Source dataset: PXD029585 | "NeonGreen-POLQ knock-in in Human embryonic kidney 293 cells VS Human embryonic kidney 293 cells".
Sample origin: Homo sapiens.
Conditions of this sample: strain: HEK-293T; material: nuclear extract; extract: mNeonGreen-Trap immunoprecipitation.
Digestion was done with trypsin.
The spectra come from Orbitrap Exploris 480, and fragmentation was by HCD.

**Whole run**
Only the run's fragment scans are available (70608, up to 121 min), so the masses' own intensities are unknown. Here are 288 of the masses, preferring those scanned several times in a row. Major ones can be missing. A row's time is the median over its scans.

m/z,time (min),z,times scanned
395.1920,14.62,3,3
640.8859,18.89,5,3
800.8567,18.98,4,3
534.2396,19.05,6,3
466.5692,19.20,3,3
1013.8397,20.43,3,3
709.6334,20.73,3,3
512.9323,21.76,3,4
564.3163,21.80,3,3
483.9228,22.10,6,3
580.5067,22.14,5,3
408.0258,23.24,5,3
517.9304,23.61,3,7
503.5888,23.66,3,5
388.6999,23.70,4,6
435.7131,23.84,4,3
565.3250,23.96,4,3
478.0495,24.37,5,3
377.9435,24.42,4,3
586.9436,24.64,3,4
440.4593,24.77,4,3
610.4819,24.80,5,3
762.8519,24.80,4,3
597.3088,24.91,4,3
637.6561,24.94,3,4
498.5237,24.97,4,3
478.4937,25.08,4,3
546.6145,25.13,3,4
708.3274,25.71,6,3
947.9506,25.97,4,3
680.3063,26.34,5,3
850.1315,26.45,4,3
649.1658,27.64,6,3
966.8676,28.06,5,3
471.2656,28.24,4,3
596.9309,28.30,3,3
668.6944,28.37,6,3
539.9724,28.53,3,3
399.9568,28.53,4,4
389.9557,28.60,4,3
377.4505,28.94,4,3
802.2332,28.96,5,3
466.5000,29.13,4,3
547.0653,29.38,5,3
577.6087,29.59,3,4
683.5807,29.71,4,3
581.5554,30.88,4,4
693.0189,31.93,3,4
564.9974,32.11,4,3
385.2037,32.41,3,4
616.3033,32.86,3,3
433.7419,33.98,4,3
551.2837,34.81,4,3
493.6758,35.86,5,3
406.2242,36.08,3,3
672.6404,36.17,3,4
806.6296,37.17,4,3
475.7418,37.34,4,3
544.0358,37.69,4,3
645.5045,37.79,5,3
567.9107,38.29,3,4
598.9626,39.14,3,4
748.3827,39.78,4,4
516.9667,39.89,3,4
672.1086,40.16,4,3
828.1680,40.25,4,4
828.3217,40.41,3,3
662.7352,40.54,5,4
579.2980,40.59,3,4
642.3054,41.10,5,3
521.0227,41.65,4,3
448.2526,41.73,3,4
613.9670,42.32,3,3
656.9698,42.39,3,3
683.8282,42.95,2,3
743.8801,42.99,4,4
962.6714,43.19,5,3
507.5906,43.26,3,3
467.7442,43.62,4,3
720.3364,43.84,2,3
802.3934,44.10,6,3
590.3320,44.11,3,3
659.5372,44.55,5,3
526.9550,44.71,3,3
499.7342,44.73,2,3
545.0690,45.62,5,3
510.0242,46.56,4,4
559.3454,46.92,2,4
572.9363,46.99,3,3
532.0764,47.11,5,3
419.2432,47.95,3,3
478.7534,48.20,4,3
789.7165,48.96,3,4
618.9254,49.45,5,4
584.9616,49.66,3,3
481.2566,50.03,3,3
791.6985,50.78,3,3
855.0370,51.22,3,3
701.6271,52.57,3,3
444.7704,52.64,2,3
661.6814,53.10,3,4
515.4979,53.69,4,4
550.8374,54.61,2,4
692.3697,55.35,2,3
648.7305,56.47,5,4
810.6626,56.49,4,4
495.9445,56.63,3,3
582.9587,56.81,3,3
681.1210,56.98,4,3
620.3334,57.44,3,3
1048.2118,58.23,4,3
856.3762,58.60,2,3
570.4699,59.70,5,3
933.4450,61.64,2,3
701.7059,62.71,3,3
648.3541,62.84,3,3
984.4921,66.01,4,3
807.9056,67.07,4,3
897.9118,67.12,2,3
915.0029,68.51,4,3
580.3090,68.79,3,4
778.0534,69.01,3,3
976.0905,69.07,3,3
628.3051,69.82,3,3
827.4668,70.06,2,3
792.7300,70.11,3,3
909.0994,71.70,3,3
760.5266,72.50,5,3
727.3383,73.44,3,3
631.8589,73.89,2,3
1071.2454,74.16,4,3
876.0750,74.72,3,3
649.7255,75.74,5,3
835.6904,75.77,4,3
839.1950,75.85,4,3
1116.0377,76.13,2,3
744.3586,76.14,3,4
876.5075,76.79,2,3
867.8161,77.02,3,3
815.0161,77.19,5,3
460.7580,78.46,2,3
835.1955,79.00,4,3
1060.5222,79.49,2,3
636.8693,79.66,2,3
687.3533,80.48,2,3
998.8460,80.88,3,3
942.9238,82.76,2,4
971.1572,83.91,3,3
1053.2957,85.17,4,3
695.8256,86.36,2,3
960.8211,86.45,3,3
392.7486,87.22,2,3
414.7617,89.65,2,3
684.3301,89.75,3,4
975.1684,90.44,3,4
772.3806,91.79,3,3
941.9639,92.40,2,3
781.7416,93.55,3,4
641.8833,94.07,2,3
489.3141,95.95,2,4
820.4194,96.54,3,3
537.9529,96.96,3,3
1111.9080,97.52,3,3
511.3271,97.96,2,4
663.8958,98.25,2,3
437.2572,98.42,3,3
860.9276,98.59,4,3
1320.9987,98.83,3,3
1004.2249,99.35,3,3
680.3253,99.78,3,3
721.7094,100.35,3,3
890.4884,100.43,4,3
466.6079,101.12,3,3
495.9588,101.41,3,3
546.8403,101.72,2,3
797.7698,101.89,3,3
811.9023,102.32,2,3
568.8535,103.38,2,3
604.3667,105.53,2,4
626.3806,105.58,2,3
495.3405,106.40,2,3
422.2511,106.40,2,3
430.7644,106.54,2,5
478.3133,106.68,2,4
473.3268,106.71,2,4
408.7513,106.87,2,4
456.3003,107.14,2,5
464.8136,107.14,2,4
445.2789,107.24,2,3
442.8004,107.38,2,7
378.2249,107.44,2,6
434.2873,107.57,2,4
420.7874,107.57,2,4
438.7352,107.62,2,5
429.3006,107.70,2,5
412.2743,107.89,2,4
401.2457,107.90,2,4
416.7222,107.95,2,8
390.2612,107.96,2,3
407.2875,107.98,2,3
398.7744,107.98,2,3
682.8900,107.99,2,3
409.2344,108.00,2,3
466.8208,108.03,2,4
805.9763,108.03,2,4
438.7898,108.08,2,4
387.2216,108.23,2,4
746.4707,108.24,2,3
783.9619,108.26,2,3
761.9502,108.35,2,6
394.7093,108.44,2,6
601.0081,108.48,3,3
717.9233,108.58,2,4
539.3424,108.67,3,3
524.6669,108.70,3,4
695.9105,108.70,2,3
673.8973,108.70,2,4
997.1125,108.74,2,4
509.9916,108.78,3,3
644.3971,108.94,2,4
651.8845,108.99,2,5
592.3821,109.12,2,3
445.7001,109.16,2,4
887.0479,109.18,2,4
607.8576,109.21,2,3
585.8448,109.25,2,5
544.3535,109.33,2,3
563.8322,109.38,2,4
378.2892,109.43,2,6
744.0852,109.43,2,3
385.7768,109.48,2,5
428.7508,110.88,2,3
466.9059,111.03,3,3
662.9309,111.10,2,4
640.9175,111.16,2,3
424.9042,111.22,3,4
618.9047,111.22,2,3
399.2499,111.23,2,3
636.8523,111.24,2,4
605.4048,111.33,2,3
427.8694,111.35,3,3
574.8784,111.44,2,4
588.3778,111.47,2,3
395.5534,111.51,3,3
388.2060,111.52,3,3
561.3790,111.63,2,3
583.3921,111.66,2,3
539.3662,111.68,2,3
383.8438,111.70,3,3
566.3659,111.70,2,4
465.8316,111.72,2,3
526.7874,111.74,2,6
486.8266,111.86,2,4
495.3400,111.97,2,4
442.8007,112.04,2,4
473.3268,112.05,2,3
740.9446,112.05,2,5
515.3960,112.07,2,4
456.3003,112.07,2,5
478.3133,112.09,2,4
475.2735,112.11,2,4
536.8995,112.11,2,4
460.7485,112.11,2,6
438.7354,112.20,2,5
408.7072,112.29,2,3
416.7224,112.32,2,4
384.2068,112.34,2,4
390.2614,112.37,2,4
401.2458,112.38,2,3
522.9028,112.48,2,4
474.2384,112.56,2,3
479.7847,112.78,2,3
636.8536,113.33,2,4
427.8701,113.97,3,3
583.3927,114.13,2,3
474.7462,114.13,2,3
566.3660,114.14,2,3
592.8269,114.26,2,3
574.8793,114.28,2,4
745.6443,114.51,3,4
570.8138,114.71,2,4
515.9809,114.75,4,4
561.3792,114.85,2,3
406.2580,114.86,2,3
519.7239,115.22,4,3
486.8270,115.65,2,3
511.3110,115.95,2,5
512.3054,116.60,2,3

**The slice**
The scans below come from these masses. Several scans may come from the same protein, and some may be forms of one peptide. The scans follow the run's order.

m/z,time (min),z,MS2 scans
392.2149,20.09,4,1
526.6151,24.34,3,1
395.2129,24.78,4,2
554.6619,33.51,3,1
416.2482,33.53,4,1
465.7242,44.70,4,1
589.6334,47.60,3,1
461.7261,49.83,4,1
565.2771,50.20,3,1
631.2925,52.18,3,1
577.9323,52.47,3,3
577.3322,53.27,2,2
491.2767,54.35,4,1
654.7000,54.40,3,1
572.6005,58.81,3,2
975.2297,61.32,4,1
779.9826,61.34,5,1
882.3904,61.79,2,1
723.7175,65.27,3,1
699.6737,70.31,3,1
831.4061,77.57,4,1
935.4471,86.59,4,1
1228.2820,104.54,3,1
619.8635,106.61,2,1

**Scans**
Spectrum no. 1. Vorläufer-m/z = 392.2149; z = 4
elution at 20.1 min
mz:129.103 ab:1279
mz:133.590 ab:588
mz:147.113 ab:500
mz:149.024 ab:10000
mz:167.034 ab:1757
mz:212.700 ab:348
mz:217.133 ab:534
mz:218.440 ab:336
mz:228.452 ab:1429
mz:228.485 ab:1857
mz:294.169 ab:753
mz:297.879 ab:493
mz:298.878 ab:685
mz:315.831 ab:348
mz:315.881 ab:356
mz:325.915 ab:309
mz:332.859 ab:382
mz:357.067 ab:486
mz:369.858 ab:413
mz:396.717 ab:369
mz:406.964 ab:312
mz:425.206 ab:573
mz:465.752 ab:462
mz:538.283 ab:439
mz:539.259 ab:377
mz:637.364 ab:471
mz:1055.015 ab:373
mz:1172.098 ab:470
Assigned peaks:
y1-H2O+ 129.103
y1+ 147.113
b2+ 294.169
y7++ 396.717
b3+ 425.206
b4+ 538.283
b5+ 637.364
Proposed peptide: RHMIVHSGEKPFK
Confidence in the match: highly likely, 90%
Source protein: Zinc finger protein 64 (ZFP64, Q9NTW7)

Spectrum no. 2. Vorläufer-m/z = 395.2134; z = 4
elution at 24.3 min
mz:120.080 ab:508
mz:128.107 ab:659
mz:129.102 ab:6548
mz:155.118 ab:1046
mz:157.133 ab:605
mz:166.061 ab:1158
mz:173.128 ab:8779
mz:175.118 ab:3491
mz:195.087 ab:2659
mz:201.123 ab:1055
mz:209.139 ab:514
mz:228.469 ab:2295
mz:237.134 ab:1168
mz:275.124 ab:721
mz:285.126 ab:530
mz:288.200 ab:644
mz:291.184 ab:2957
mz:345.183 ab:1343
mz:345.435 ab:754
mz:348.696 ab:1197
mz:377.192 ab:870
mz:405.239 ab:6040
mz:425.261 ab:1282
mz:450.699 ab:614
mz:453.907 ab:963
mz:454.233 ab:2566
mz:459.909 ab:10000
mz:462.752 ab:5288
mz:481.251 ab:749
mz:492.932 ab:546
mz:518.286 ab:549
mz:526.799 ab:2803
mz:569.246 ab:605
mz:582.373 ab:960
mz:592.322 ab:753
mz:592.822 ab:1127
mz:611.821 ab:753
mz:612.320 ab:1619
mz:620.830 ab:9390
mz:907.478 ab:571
Assigned peaks:
a2+ 173.128
y1+ 175.118
int HG 195.087
b2+ 201.123
int VH-CO 209.139
int VH 237.134
y2+ 288.200
y4++ 291.184
y11++++ 345.183
y11++++ isotope 345.435
y5++ 348.696
b4-H2O+ 377.192
y6++ 405.239
y3+ 425.261
y11+++ 459.909
y7++ 462.752
y12+++ 492.932
y8-NH3++ 518.286
y8++ 526.799
y9++ 592.322
y10-H2O++ 611.821
y10-NH3++ 612.320
y10++ 620.830
y7-NH3+ 907.478
Proposed peptide: TVHGMKDLDRHLR
Confidence in the match: almost certain, 99%
Source protein: Zinc finger protein 64 (ZFP64, Q9NTW7)

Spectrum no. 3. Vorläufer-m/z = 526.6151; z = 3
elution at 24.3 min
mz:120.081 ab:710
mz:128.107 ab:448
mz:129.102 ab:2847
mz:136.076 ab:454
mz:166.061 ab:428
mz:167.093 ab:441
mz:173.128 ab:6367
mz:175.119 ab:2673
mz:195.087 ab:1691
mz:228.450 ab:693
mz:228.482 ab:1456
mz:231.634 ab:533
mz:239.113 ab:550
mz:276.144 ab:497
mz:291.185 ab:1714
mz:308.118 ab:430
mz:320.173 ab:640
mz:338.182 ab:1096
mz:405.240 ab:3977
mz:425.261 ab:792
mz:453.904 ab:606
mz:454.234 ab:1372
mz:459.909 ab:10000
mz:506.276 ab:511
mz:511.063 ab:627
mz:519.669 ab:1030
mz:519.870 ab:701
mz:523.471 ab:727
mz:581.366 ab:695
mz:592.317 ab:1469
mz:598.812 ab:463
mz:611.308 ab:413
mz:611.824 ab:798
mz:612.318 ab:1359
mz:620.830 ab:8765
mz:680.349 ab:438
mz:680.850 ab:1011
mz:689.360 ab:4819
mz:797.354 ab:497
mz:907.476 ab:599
The same neutral mass as scan 2, at another charge and at about the same time. Shared peaks include scan 2's y1+, y3+, y4++, y6++, y9++, y10++ and y11+++.
Assigned peaks:
int HG-CO 167.093
a2+ 173.128
y1+ 175.119
int HG 195.087
y4++ 291.185
b3-H2O+ 320.173
b3+ 338.182
y6++ 405.240
y3+ 425.261
y11+++ 459.909
y4+ 581.366
y9++ 592.317
y10-H2O++ 611.824
y10-NH3++ 612.318
y10++ 620.830
y11-H2O++ 680.349
y11-NH3++ 680.850
y11++ 689.360
y7-NH3+ 907.476
Proposed peptide: TVHGMKDLDRHLR
Confidence in the match: almost certain, 99%
Source protein: Zinc finger protein 64 (ZFP64, Q9NTW7)

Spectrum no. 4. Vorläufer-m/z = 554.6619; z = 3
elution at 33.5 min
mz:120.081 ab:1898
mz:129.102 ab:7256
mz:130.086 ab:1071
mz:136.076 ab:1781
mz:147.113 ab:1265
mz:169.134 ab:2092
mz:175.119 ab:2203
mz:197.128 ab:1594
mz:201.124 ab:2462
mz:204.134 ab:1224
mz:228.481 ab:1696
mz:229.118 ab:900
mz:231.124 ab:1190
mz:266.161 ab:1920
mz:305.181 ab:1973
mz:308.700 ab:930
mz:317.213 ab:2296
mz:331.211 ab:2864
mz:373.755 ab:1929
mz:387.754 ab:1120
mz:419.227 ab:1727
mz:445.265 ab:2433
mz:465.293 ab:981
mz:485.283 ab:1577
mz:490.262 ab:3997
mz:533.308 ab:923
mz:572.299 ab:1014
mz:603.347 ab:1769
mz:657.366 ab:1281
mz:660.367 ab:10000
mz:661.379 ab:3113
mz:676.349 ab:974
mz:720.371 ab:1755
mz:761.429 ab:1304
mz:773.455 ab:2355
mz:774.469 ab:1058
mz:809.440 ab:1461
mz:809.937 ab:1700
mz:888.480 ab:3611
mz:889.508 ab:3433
Assigned peaks:
y1-H2O+ 129.102
y1-NH3+ 130.086
y1+ 147.113
int PV-CO 169.134
int PV 197.128
int ID-CO 201.124
y2+ 204.134
int ID 229.118
b2+ 266.161
y3+ 305.181
b6++ 331.211
b7++ 387.754
y4+ 419.227
b8++ 445.265
b4+ 465.293
y5+ 490.262
y6+ 603.347
y7+ 660.367
y8+ 773.455
y9+ 888.480
Proposed peptide: KHKAPVIDIGIANTGK
Confidence in the match: almost certain, 99%
Source protein: Transducin beta-like protein 2 (TBL2, Q9Y4P3)

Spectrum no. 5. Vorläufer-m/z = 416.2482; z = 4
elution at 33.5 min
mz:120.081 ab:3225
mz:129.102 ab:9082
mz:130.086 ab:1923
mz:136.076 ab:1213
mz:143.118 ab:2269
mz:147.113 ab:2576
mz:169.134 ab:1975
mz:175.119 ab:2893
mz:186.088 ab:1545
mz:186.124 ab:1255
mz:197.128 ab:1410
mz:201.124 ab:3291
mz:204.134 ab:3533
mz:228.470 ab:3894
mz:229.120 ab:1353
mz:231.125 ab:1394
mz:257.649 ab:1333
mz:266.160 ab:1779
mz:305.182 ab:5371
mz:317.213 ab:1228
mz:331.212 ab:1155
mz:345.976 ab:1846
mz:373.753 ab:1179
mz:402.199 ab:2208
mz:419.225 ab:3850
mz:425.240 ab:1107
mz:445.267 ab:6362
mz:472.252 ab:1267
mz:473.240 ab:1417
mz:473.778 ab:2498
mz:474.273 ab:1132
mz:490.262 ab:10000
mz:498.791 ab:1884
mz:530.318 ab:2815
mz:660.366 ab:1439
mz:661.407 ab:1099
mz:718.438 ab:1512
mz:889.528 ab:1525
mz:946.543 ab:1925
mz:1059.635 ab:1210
Same neutral mass as scan 4, in a different charge state and at about the same time. Recurring here: that scan's b6++, b8++, y1+, y2+, y3+, y4+, y5+ and y7+.
Assigned peaks:
y1-H2O+ 129.102
y1-NH3+ 130.086
y1+ 147.113
int PV-CO 169.134
int AN 186.088
y2-H2O+ 186.124
int PV 197.128
int ID-CO 201.124
y2+ 204.134
int ID 229.120
b2+ 266.160
y3+ 305.182
b6++ 331.212
y4-NH3+ 402.199
y4+ 419.225
int PVID 425.240
b8++ 445.267
y5-H2O+ 472.252
y5-NH3+ 473.240
y5+ 490.262
b10++ 530.318
y7+ 660.366
b6+ 661.407
b8+ 889.528
b10+ 1059.635
Proposed peptide: KHKAPVIDIGIANTGK
Confidence in the match: almost certain, 99%
Source protein: Transducin beta-like protein 2 (TBL2, Q9Y4P3)

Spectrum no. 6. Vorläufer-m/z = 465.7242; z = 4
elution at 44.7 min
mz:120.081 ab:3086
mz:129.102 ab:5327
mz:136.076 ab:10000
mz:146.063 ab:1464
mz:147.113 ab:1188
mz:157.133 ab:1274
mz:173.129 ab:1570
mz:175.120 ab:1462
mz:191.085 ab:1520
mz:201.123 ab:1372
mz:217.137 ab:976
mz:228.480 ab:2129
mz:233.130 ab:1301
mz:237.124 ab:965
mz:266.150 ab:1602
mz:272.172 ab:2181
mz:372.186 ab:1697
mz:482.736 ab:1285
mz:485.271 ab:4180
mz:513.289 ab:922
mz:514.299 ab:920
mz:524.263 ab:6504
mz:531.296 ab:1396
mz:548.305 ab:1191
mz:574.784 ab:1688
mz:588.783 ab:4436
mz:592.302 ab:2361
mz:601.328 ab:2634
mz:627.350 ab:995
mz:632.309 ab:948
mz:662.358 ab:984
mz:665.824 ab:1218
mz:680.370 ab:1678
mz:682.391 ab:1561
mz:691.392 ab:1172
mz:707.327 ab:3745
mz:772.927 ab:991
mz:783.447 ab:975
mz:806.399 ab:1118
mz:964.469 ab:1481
Assigned peaks:
b3-H2O++ 120.081
y1-H2O+ 129.102
Imm-Y 136.076
y1+ 147.113
int TV-CO 173.129
int TV 201.123
b4+ 372.186
y8++ 482.736
b5+ 485.271
y9-H2O++ 524.263
y4+ 592.302
b6+ 632.309
y5+ 707.327
y6+ 806.399
y8+ 964.469
Proposed peptide: KGADIM(ox)YTGTVDCWRK
Confidence in the match: almost certain, 99%
Source protein: ADP/ATP translocase 3 (SLC25A6, P12236) (or a close relative)

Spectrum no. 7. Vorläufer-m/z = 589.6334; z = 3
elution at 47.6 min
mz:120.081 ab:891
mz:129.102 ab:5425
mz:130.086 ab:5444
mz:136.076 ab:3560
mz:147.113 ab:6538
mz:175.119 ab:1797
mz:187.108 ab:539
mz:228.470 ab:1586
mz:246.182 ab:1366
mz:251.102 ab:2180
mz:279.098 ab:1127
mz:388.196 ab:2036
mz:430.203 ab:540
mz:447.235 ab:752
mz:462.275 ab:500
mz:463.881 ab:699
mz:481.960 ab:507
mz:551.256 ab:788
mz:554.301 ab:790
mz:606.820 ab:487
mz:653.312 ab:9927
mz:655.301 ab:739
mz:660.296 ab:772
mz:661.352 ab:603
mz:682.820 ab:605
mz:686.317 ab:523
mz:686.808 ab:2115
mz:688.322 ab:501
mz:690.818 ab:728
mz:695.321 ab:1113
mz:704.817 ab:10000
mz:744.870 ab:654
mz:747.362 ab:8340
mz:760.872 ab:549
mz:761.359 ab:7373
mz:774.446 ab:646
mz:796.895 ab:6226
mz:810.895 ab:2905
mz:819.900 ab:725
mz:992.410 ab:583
Assigned peaks:
Imm-F 120.081
y1-H2O+ 129.102
y1-NH3+ 130.086
y1+ 147.113
y2+ 246.182
y4+ 462.275
y10++ 554.301
b12++ 653.312
b6+ 660.296
b13++ 704.817
b14++ 761.359
b15++ 810.895
Proposed peptide: SGTEREFRGLGDCLVK
Confidence in the match: highly likely, 90%
Source protein: ADP/ATP translocase 3 (SLC25A6, P12236)

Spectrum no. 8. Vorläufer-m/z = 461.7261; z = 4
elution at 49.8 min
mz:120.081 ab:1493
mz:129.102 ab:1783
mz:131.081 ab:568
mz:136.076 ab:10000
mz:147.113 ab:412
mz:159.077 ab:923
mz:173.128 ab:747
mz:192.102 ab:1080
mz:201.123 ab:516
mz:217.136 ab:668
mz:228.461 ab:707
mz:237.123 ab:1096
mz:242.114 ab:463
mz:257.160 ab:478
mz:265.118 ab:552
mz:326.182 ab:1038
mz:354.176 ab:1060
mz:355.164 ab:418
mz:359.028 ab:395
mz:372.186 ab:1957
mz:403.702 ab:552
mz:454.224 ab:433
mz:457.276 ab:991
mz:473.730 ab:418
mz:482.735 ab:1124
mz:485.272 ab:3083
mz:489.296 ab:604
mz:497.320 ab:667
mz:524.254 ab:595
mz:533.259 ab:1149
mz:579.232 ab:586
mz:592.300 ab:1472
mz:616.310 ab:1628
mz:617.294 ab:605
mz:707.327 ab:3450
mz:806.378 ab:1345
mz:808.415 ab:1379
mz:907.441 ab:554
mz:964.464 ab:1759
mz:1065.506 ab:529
Against scan 6, this peptide measures about 15.99 Da lighter. Recurring here: that scan's b4+, b5+, y1+, y4+, y5+, y8+ and y8++. Shifted by that mass: that scan's b6+ to 616.310.
Assigned peaks:
b3-H2O++ 120.081
y1-H2O+ 129.102
int TG-CO 131.081
Imm-Y 136.076
y1+ 147.113
int TG 159.077
int TV-CO 173.128
int TV 201.123
int YT-CO 237.123
b3+ 257.160
int YT 265.118
b4-H2O+ 354.176
b4-NH3+ 355.164
b4+ 372.186
y6++ 403.702
y7++ 454.224
a5+ 457.276
y8-H2O++ 473.730
y8++ 482.735
b5+ 485.272
y3+ 489.296
y9-H2O++ 524.254
y9++ 533.259
y4+ 592.300
b6+ 616.310
y5+ 707.327
y7+ 907.441
y8+ 964.464
y9+ 1065.506
Proposed peptide: KGADIMYTGTVDCWRK
Confidence in the match: almost certain, 99%
Source protein: ADP/ATP translocase 3 (SLC25A6, P12236) (or a close relative)

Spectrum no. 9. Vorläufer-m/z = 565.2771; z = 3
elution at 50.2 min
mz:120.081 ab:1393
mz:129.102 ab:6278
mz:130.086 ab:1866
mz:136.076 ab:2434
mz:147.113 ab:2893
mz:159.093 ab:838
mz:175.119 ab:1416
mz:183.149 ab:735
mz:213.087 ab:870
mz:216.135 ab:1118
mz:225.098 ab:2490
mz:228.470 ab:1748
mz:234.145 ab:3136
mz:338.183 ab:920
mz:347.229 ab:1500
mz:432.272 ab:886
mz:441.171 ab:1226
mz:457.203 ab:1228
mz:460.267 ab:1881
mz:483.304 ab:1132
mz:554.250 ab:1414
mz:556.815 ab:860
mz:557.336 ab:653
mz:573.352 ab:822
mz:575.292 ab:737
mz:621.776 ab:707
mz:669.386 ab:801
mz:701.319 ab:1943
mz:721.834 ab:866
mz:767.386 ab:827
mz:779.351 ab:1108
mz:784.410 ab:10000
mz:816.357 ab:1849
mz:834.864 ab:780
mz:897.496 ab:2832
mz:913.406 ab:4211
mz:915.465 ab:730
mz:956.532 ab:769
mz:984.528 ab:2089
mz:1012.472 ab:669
Assigned peaks: -
Proposed peptide: no confident match

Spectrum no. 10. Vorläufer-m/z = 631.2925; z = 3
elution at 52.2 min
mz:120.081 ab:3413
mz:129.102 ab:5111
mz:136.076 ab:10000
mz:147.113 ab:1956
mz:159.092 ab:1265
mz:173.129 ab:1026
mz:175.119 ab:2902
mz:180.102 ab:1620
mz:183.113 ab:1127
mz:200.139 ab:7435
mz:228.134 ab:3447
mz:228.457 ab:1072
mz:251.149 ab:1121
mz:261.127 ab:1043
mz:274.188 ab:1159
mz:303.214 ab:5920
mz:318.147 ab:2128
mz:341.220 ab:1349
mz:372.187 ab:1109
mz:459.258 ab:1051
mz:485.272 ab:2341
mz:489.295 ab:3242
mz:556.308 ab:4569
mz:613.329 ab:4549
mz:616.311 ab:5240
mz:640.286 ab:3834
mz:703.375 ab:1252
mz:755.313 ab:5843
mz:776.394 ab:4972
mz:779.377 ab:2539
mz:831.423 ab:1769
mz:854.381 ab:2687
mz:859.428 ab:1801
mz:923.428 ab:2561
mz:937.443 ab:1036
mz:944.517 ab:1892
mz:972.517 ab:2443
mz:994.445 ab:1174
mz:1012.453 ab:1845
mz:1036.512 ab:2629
Compared with scan 8, this peptide measures about 47.98 Da heavier. Shared peaks include scan 8's b4+, b5+, b6+, y1+ and y3+. Moved by the same mass: that scan's y4+ to 640.286, y5+ to 755.313, y8+ to 1012.453.
Assigned peaks:
b3-H2O++ 120.081
y1-H2O+ 129.102
Imm-Y 136.076
y1+ 147.113
Imm-W 159.092
y2+ 303.214
b4+ 372.187
b5+ 485.272
y3+ 489.295
b6+ 616.311
y4+ 640.286
y5+ 755.313
b7+ 779.377
y6+ 854.381
b9+ 937.443
y8-H2O+ 994.445
y8+ 1012.453
Proposed peptide: KGADIMYTGTVDC(triox)WRK
Confidence in the match: highly likely, 90%
Source protein: ADP/ATP translocase 3 (SLC25A6, P12236) (or a close relative)

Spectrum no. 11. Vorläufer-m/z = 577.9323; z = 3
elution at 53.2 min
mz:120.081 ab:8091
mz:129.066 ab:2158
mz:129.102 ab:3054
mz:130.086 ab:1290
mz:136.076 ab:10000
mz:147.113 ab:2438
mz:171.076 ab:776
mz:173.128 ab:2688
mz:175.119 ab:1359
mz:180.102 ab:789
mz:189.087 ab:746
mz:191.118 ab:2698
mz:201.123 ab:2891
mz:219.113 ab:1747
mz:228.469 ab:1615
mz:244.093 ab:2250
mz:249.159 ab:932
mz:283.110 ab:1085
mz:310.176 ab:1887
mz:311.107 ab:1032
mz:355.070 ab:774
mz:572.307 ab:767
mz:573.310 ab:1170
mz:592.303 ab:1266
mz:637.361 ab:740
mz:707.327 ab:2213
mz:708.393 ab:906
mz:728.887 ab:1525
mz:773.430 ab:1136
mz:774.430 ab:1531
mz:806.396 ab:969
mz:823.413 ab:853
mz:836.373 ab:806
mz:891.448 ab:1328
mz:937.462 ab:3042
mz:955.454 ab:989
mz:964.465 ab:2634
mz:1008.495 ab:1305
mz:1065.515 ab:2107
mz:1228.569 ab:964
Relative to scan 6, the neutral mass is about 128.09 Da lighter. The peaks in common include that scan's y1+, y4+, y5+, y6+ and y8+. Moved by the same mass: scan 6's b4+ to 244.093 (b3+ here).
Assigned peaks:
b2+ 129.066
y1-H2O+ 129.102
y1-NH3+ 130.086
Imm-Y 136.076
y1+ 147.113
b3+ 244.093
y4+ 592.303
y5+ 707.327
y6+ 806.396
y8+ 964.465
y9+ 1065.515
y10+ 1228.569
Proposed peptide: GADIM(ox)YTGTVDCWRK
Confidence in the match: almost certain, 99%
Source protein: ADP/ATP translocase 3 (SLC25A6, P12236) (or a close relative)

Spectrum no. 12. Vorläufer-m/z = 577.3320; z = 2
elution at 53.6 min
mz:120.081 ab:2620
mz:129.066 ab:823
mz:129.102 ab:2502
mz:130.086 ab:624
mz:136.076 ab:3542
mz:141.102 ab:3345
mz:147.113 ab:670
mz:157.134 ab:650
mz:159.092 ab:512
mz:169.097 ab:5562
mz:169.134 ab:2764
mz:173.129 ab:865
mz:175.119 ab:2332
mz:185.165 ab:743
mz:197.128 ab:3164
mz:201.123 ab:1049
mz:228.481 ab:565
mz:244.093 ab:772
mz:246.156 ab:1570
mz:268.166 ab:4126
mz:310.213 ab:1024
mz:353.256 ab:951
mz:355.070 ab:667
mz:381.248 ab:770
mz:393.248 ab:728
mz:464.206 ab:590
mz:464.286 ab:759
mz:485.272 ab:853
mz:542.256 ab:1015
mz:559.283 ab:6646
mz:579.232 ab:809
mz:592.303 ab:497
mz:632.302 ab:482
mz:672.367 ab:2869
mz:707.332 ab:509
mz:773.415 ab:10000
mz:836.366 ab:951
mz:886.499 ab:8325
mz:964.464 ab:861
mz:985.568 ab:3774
Assigned peaks:
a2+ 141.102
b2+ 169.097
int PV-CO 169.134
y1+ 175.119
int PV 197.128
y2+ 246.156
b3+ 268.166
int PVI 310.213
a4+ 353.256
b4+ 381.248
b5-H2O+ 464.286
y5-NH3+ 542.256
y5+ 559.283
y6+ 672.367
y7+ 773.415
y8+ 886.499
y9+ 985.568
Proposed peptide: APVITLPSEAR
Confidence in the match: almost certain, 99%
Source protein: Zinc finger protein 64 (ZFP64, Q9NTW7)
Probable second peptide in the scan: GADIM(ox)YTGTVDCWRK, charge 3, m/z 577.93; its peaks: b2+ 129.066, y1+ 147.113, b3+ 244.093, y4+ 592.303, y5+ 707.332, y8+ 964.464

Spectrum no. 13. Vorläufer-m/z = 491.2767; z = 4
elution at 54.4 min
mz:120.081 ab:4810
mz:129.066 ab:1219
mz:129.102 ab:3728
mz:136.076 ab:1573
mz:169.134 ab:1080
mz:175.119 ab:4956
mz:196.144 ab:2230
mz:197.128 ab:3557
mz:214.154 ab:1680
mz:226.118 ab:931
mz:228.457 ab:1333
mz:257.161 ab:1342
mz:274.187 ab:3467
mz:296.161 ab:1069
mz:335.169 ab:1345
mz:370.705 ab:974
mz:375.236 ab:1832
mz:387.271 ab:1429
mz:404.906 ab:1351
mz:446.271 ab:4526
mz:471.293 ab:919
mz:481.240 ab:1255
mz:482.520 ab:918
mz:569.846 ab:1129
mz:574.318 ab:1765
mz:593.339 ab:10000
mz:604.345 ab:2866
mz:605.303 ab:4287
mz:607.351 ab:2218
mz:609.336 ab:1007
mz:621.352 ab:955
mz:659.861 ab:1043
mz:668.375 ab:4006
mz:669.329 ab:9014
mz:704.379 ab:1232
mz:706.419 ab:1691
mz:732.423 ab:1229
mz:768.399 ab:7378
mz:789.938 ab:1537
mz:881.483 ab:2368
Assigned peaks:
Imm-Y 136.076
y1+ 175.119
a2+ 214.154
y2-NH3+ 257.161
y2+ 274.187
b3-NH3+ 296.161
y3+ 387.271
b5-H2O+ 481.240
y15+++ 574.318
y10++ 604.345
y5+ 605.303
b6-H2O+ 609.336
b11-NH3++ 621.352
y11-NH3++ 659.861
y11++ 668.375
y6+ 704.379
y12++ 732.423
y13++ 789.938
Proposed peptide: QIAADKQYK(me3)GIVDCIVR
Confidence in the match: highly likely, 85%
Source protein: ADP/ATP translocase 3 (SLC25A6, P12236)

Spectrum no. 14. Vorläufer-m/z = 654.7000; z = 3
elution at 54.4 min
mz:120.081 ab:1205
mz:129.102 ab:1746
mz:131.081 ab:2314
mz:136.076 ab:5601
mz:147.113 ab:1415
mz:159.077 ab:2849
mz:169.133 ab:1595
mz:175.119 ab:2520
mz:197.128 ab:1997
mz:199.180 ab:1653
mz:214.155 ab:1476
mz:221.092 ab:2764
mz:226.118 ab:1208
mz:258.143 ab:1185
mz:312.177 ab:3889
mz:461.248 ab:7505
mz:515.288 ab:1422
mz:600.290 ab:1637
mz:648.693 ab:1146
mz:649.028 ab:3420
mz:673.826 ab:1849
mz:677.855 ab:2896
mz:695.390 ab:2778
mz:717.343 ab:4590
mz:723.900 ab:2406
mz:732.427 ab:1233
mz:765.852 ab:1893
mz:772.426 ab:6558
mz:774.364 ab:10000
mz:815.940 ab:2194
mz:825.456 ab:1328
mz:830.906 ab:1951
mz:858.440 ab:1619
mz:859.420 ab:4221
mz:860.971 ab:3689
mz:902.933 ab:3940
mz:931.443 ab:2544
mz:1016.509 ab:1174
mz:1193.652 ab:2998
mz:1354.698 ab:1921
Assigned peaks:
Imm-Y 136.076
y1+ 175.119
a2+ 214.155
prec-H2O+++ 648.693
prec-NH3+++ 649.028
y12-NH3++ 723.900
y12++ 732.427
y14++ 825.456
y15++ 860.971
Proposed peptide: QIAADKQYK(me3)GIVDCIVR
Confidence in the match: less likely, 20%
Alternative assignments: QIAADK(me3)QYKGIVDCIVR - less likely, 20%
Positional isomers that this scan does not fully resolve.
Source protein: ADP/ATP translocase 3 (SLC25A6, P12236), if the peptide is right

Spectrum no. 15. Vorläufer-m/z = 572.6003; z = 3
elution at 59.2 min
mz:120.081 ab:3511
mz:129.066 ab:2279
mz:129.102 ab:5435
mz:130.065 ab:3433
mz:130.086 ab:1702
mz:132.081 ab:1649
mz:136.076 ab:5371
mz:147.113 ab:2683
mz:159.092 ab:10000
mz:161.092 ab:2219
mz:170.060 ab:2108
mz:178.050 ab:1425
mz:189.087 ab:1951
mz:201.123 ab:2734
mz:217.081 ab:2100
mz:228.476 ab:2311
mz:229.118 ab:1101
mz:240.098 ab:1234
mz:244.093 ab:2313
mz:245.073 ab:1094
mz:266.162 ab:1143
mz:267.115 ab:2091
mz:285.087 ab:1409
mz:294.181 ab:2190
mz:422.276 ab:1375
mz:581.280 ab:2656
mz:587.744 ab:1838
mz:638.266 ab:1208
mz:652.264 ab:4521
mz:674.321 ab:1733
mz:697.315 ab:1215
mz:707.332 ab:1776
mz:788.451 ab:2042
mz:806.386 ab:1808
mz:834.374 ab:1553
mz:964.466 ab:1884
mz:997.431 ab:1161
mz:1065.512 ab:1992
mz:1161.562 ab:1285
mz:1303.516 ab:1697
Against scan 11, this peptide measures about 16.00 Da lighter. The peaks in common include that scan's b2+, b3+, y1+, y5+, y6+, y8+ and y9+.
Assigned peaks:
b2+ 129.066
y1-H2O+ 129.102
y1-NH3+ 130.086
Imm-Y 136.076
y1+ 147.113
Imm-W 159.092
b3+ 244.093
y5+ 707.332
y6+ 806.386
y8+ 964.466
y9+ 1065.512
Proposed peptide: GADIMYTGTVDCWRK
Confidence in the match: almost certain, 99%
Source protein: ADP/ATP translocase 3 (SLC25A6, P12236) (or a close relative)

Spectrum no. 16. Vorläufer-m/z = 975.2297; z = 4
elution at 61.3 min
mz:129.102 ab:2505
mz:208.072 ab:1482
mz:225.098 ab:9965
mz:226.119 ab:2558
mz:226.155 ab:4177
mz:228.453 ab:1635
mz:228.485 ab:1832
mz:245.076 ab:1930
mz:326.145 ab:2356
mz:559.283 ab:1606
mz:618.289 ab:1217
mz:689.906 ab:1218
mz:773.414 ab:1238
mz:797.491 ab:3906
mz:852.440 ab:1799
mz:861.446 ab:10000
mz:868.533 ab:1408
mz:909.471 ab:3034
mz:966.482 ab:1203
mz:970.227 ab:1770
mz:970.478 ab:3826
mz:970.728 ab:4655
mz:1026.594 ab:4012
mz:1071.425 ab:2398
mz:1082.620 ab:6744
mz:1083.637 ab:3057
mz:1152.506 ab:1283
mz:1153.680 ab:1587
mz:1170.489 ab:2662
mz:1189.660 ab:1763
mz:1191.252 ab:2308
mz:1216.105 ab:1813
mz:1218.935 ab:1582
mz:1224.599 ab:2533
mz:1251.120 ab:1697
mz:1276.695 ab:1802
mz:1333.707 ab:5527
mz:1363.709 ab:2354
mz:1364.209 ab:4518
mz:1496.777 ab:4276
Assigned peaks:
b2+ 225.098
b3+ 326.145
y5+ 559.283
y13++ 689.906
y7+ 773.414
y26+++ 909.471
prec-H2O++++ 970.227
prec-NH3++++ 970.478
prec-NH3++++ isotope 970.728
b10+ 1071.425
y10+ 1082.620
b11+ 1170.489
y35+++ 1224.599
y24++ 1251.120
y26++ 1363.709
y26++ isotope 1364.209
Proposed peptide: SHTASELDDDVPKANCLSTESTDTPKAPVITLPSEAR at M+2
Confidence in the match: highly likely, 90%
Source protein: Zinc finger protein 64 (ZFP64, Q9NTW7)

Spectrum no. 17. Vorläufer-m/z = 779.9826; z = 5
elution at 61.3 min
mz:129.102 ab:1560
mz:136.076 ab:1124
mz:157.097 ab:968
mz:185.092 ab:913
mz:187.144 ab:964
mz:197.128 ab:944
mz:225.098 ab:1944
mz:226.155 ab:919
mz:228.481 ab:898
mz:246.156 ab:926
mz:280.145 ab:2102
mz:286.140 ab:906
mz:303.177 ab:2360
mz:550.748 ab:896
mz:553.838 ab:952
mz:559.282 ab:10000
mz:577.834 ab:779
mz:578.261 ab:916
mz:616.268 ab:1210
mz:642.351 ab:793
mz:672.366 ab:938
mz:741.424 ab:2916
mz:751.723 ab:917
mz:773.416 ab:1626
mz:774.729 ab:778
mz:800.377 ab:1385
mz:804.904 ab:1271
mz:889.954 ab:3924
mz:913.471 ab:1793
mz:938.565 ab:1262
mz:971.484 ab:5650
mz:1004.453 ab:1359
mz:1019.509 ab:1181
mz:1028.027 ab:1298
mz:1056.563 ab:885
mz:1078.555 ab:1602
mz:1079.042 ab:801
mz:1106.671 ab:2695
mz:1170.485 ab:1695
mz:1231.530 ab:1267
Against scan 12, this peptide measures about 2742.23 Da heavier. Recurring here: that scan's y2+, y5+, y6+ and y7+.
Assigned peaks:
b2+ 225.098
y2+ 246.156
y5++ 280.145
y5+ 559.282
y6+ 672.366
y7+ 773.416
b11+ 1170.485
Proposed peptide: SHTASELDDDVPKANCLSTESTDTPKAPVITLPSEAR
Confidence in the match: about even, 60%
Source protein: Zinc finger protein 64 (ZFP64, Q9NTW7), if the peptide is right

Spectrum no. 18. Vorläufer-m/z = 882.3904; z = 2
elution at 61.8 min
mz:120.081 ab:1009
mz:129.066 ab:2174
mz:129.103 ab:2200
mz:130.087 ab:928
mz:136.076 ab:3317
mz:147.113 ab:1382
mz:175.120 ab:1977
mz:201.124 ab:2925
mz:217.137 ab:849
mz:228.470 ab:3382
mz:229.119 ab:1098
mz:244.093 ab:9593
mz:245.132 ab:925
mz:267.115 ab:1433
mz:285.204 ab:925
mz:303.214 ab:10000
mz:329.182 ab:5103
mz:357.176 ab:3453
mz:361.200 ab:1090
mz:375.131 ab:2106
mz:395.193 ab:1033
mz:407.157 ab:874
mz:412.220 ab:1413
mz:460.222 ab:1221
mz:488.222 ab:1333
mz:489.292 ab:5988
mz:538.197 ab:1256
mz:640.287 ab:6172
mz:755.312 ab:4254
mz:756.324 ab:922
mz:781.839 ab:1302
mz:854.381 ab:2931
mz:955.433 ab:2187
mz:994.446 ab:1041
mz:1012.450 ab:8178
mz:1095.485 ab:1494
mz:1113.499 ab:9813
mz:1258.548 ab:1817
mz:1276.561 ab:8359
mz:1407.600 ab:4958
Against scan 15, the neutral mass is about 47.99 Da heavier. Recurring here: that scan's b2+, b3+ and y1+. Moved by the same mass: scan 15's y5+ to 755.312, y6+ to 854.381, y8+ to 1012.450, y9+ to 1113.499.
Assigned peaks:
b2+ 129.066
y1-H2O+ 129.103
y1-NH3+ 130.087
Imm-Y 136.076
y1+ 147.113
int TV 201.124
int IM-CO 217.137
int DI 229.119
b3+ 244.093
int IM 245.132
y2-H2O+ 285.204
y2+ 303.214
a4+ 329.182
b4+ 357.176
a5+ 460.222
b5+ 488.222
y3+ 489.292
y4+ 640.287
y5+ 755.312
y6+ 854.381
y7+ 955.433
y8-H2O+ 994.446
y8+ 1012.450
y9-H2O+ 1095.485
y9+ 1113.499
y10-H2O+ 1258.548
y10+ 1276.561
y11+ 1407.600
Proposed peptide: GADIMYTGTVDC(triox)WRK
Confidence in the match: highly likely, 90%
Source protein: ADP/ATP translocase 3 (SLC25A6, P12236) (or a close relative)

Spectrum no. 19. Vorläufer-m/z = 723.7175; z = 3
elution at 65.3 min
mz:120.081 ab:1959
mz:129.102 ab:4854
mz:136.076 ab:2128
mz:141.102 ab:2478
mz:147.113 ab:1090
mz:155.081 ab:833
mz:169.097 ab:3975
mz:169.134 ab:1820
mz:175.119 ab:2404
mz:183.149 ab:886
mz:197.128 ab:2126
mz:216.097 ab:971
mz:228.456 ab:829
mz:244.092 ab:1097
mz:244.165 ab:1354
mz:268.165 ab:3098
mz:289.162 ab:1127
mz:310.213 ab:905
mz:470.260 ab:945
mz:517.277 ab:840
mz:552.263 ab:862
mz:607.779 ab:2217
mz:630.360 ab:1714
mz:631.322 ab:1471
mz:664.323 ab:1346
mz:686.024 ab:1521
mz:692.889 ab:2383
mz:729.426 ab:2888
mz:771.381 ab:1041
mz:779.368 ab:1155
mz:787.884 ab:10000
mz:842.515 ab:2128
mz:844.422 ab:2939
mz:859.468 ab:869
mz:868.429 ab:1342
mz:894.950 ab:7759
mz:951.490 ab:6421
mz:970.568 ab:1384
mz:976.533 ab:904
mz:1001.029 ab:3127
Against scan 12, the neutral mass is about 1015.48 Da heavier. Recurring here: scan 12's b2+, b3+ and y1+.
Assigned peaks:
a2+ 141.102
b2+ 169.097
int PV-CO 169.134
y1+ 175.119
int PV 197.128
b3+ 268.165
int PVI 310.213
y11++ 631.322
y14-NH3++ 779.368
y14++ 787.884
y15++ 844.422
y16++ 894.950
y17++ 951.490
y18++ 1001.029
Proposed peptide: APVITLPSEAREQMATLGER
Confidence in the match: highly likely, 90%
Source protein: Zinc finger protein 64 (ZFP64, Q9NTW7)

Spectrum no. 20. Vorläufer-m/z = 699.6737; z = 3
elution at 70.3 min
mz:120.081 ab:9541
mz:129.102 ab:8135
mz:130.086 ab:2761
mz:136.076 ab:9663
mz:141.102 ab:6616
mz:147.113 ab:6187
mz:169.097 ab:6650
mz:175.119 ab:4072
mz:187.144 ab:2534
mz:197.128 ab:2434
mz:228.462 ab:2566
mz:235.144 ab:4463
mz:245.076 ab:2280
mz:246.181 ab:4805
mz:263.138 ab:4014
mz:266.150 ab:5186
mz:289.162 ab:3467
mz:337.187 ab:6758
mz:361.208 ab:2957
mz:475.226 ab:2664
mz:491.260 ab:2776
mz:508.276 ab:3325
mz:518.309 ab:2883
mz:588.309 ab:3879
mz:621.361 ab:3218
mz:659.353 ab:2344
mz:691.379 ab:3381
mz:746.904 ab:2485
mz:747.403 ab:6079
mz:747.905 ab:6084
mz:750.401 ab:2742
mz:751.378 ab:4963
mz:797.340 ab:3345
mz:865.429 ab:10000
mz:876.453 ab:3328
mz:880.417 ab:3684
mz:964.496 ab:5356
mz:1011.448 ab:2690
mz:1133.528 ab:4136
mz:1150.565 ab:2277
Assigned peaks:
Imm-F 120.081
y1-H2O+ 129.102
y1-NH3+ 130.086
a2+ 141.102
y1+ 147.113
b2+ 169.097
int DE 245.076
y2+ 246.181
b3+ 266.150
b4+ 337.187
y3+ 361.208
b6+ 491.260
y4+ 508.276
b7+ 588.309
y5+ 621.361
b8+ 659.353
y6+ 750.401
y7+ 865.429
y8+ 964.496
b14+ 1133.528
y10+ 1150.565
Proposed peptide: APPAPGPASGGSGEVDELFDVK
Confidence in the match: almost certain, 99%
Source protein: Coatomer subunit epsilon (COPE, O14579)

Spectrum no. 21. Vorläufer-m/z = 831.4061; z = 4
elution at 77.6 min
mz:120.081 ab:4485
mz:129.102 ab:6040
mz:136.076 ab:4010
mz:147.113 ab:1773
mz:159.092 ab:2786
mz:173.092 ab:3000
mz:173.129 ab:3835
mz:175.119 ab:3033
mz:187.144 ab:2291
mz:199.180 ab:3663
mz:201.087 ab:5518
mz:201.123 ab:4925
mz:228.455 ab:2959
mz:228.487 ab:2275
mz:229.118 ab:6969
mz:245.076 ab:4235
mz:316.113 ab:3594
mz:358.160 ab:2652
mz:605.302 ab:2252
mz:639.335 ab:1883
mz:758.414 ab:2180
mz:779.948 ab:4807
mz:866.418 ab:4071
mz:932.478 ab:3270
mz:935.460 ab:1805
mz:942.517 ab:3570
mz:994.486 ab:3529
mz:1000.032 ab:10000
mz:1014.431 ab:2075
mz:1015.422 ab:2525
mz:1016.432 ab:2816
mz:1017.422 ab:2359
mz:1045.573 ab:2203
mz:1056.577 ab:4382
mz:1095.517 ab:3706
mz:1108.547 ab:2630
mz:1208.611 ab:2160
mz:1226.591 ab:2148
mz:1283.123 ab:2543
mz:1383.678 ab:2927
Assigned peaks:
Imm-F 120.081
y1-H2O+ 129.102
y1+ 147.113
Imm-W 159.092
a2+ 201.123
b2+ 229.118
int DEA 316.113
b3+ 358.160
y7+ 866.418
y8+ 994.486
y9+ 1095.517
y10+ 1208.611
y21++ 1283.123
Proposed peptide: IDEAESLNDEELEEKEKLLTQGFTNWNK
Confidence in the match: highly likely, 90%
Source protein: SWI/SNF-related matrix-associated actin-dependent regulator of chromatin subfamily A member 5 (SMARCA5, O60264)

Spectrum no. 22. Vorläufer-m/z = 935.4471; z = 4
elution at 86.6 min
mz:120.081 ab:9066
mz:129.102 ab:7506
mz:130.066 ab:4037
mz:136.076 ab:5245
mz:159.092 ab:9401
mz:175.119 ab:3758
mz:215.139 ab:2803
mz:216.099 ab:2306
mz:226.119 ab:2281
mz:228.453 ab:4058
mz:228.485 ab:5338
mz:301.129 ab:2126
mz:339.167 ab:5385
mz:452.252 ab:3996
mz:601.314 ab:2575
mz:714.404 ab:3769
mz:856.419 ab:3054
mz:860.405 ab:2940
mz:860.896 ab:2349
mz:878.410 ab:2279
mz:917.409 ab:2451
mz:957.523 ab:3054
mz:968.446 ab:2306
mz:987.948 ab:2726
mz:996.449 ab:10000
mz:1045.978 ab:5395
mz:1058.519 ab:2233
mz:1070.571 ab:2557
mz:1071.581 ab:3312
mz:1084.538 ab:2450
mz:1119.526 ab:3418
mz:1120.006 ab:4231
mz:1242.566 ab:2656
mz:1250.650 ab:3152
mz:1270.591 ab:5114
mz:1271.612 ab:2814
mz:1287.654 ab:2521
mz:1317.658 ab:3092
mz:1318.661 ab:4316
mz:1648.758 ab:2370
Assigned peaks:
Imm-F 120.081
Imm-Y 136.076
Imm-W 159.092
b2+ 215.139
int SQ 216.099
int NW 301.129
b5+ 601.314
b6+ 714.404
y7+ 856.419
y15++ 860.405
y18-NH3++ 987.948
y18++ 996.449
y19++ 1045.978
b9+ 1070.571
b9+ isotope 1071.581
y9+ 1084.538
y20++ 1119.526
y11+ 1270.591
y14+ 1648.758
Proposed peptide: LTKEEILENWNMFVGSQATNYGEDLTKNHDEL
Confidence in the match: highly likely, 90%
Source protein: Reticulocalbin-1 (RCN1, Q15293)

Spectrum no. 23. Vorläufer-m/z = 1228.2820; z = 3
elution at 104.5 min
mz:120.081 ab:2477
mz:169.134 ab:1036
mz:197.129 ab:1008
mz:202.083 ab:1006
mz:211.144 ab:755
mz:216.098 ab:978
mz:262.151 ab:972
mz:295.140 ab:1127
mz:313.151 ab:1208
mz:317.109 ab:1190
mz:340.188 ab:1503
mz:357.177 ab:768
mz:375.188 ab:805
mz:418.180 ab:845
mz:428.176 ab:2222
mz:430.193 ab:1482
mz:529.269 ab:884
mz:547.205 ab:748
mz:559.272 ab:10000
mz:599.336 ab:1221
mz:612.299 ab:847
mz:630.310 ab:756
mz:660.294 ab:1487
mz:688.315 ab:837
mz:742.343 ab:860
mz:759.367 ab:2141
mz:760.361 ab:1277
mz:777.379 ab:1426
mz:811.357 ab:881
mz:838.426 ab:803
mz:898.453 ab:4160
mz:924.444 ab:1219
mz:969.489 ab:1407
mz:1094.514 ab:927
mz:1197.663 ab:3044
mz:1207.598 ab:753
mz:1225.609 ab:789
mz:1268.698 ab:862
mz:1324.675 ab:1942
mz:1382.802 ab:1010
Assigned peaks:
Imm-F 120.081
b2+ 202.083
int PL 211.144
int SQ 216.098
int PSQ-H2O 295.140
int PSQ 313.151
b3+ 317.109
int PLE 340.188
y3-H2O+ 357.177
y3+ 375.188
int PSQD 428.176
b4+ 430.193
y5+ 559.272
b6-H2O+ 612.299
b6+ 630.310
y6+ 688.315
b7-H2O+ 759.367
b7+ 777.379
y8+ 898.453
y9+ 969.489
Proposed peptide: NSDLVTFPPESGASGQLSTLVSVGQLEAPLEPSQDL
Confidence in the match: highly likely, 90%
Source protein: Zinc finger protein 64 (ZFP64, Q9NTW7)

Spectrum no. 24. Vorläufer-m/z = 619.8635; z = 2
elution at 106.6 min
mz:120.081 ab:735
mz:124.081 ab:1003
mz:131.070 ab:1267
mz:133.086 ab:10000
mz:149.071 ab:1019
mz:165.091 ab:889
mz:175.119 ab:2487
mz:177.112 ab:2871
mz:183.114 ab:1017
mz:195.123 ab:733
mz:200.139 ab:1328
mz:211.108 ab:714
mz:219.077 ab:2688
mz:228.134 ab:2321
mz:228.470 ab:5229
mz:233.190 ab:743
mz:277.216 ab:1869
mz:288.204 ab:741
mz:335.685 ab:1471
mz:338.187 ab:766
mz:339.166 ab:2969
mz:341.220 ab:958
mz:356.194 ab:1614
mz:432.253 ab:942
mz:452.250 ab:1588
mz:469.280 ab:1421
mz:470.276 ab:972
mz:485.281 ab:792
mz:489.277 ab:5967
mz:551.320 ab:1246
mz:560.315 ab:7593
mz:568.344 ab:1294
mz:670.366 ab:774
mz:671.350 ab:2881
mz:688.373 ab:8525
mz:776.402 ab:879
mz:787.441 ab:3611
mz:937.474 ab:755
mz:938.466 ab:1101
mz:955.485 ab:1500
Assigned peaks: -
Proposed peptide: unknown

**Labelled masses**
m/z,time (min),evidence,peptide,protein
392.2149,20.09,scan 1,RHMIVHSGEKPFK,ZFP64
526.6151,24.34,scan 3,TVHGMKDLDRHLR,ZFP64
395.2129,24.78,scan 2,TVHGMKDLDRHLR,ZFP64
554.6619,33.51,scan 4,KHKAPVIDIGIANTGK,TBL2
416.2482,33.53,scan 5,KHKAPVIDIGIANTGK,TBL2
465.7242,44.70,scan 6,KGADIM(ox)YTGTVDCWRK,SLC25A6 (or a close relative)
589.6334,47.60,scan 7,SGTEREFRGLGDCLVK,SLC25A6
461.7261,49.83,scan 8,KGADIMYTGTVDCWRK,SLC25A6 (or a close relative)
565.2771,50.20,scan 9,unknown,-
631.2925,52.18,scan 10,KGADIMYTGTVDC(triox)WRK,SLC25A6 (or a close relative)
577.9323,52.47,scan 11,GADIM(ox)YTGTVDCWRK,SLC25A6 (or a close relative)
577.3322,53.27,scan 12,APVITLPSEAR,ZFP64
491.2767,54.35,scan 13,QIAADKQYK(me3)GIVDCIVR,SLC25A6
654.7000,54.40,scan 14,QIAADKQYK(me3)GIVDCIVR (only a guess),"SLC25A6, if the peptide is right"
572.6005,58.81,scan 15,GADIMYTGTVDCWRK,SLC25A6 (or a close relative)
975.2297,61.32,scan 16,SHTASELDDDVPKANCLSTESTDTPKAPVITLPSEAR at M+2,ZFP64
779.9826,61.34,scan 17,SHTASELDDDVPKANCLSTESTDTPKAPVITLPSEAR (uncertain),"ZFP64, if the peptide is right"
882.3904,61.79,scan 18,GADIMYTGTVDC(triox)WRK,SLC25A6 (or a close relative)
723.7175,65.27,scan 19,APVITLPSEAREQMATLGER,ZFP64
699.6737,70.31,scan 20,APPAPGPASGGSGEVDELFDVK,COPE
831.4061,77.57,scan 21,IDEAESLNDEELEEKEKLLTQGFTNWNK,SMARCA5
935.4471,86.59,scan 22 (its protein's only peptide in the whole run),LTKEEILENWNMFVGSQATNYGEDLTKNHDEL,RCN1 (rests on one peptide)
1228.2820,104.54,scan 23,NSDLVTFPPESGASGQLSTLVSVGQLEAPLEPSQDL,ZFP64
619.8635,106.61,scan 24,unknown,-

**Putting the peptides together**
- Scans 1, 2, 3, 12, 16, 19 and 23: 6 peptides of Zinc finger protein 64 (ZFP64, Q9NTW7). These scans cover residues 252-297, 310-322, 431-443 and 610-645 of its 645 residues. Scan 17 may belong here too.
- Scans 6, 7, 8, 10, 11, 13, 15 and 18: 4 peptides of ADP/ATP translocase 3 (SLC25A6, P12236). These scans cover residues 44-60, 148-163 and 245-260 of its 298 residues. 2 of the peptides could also come from a close relative. Scan 14 may belong here too.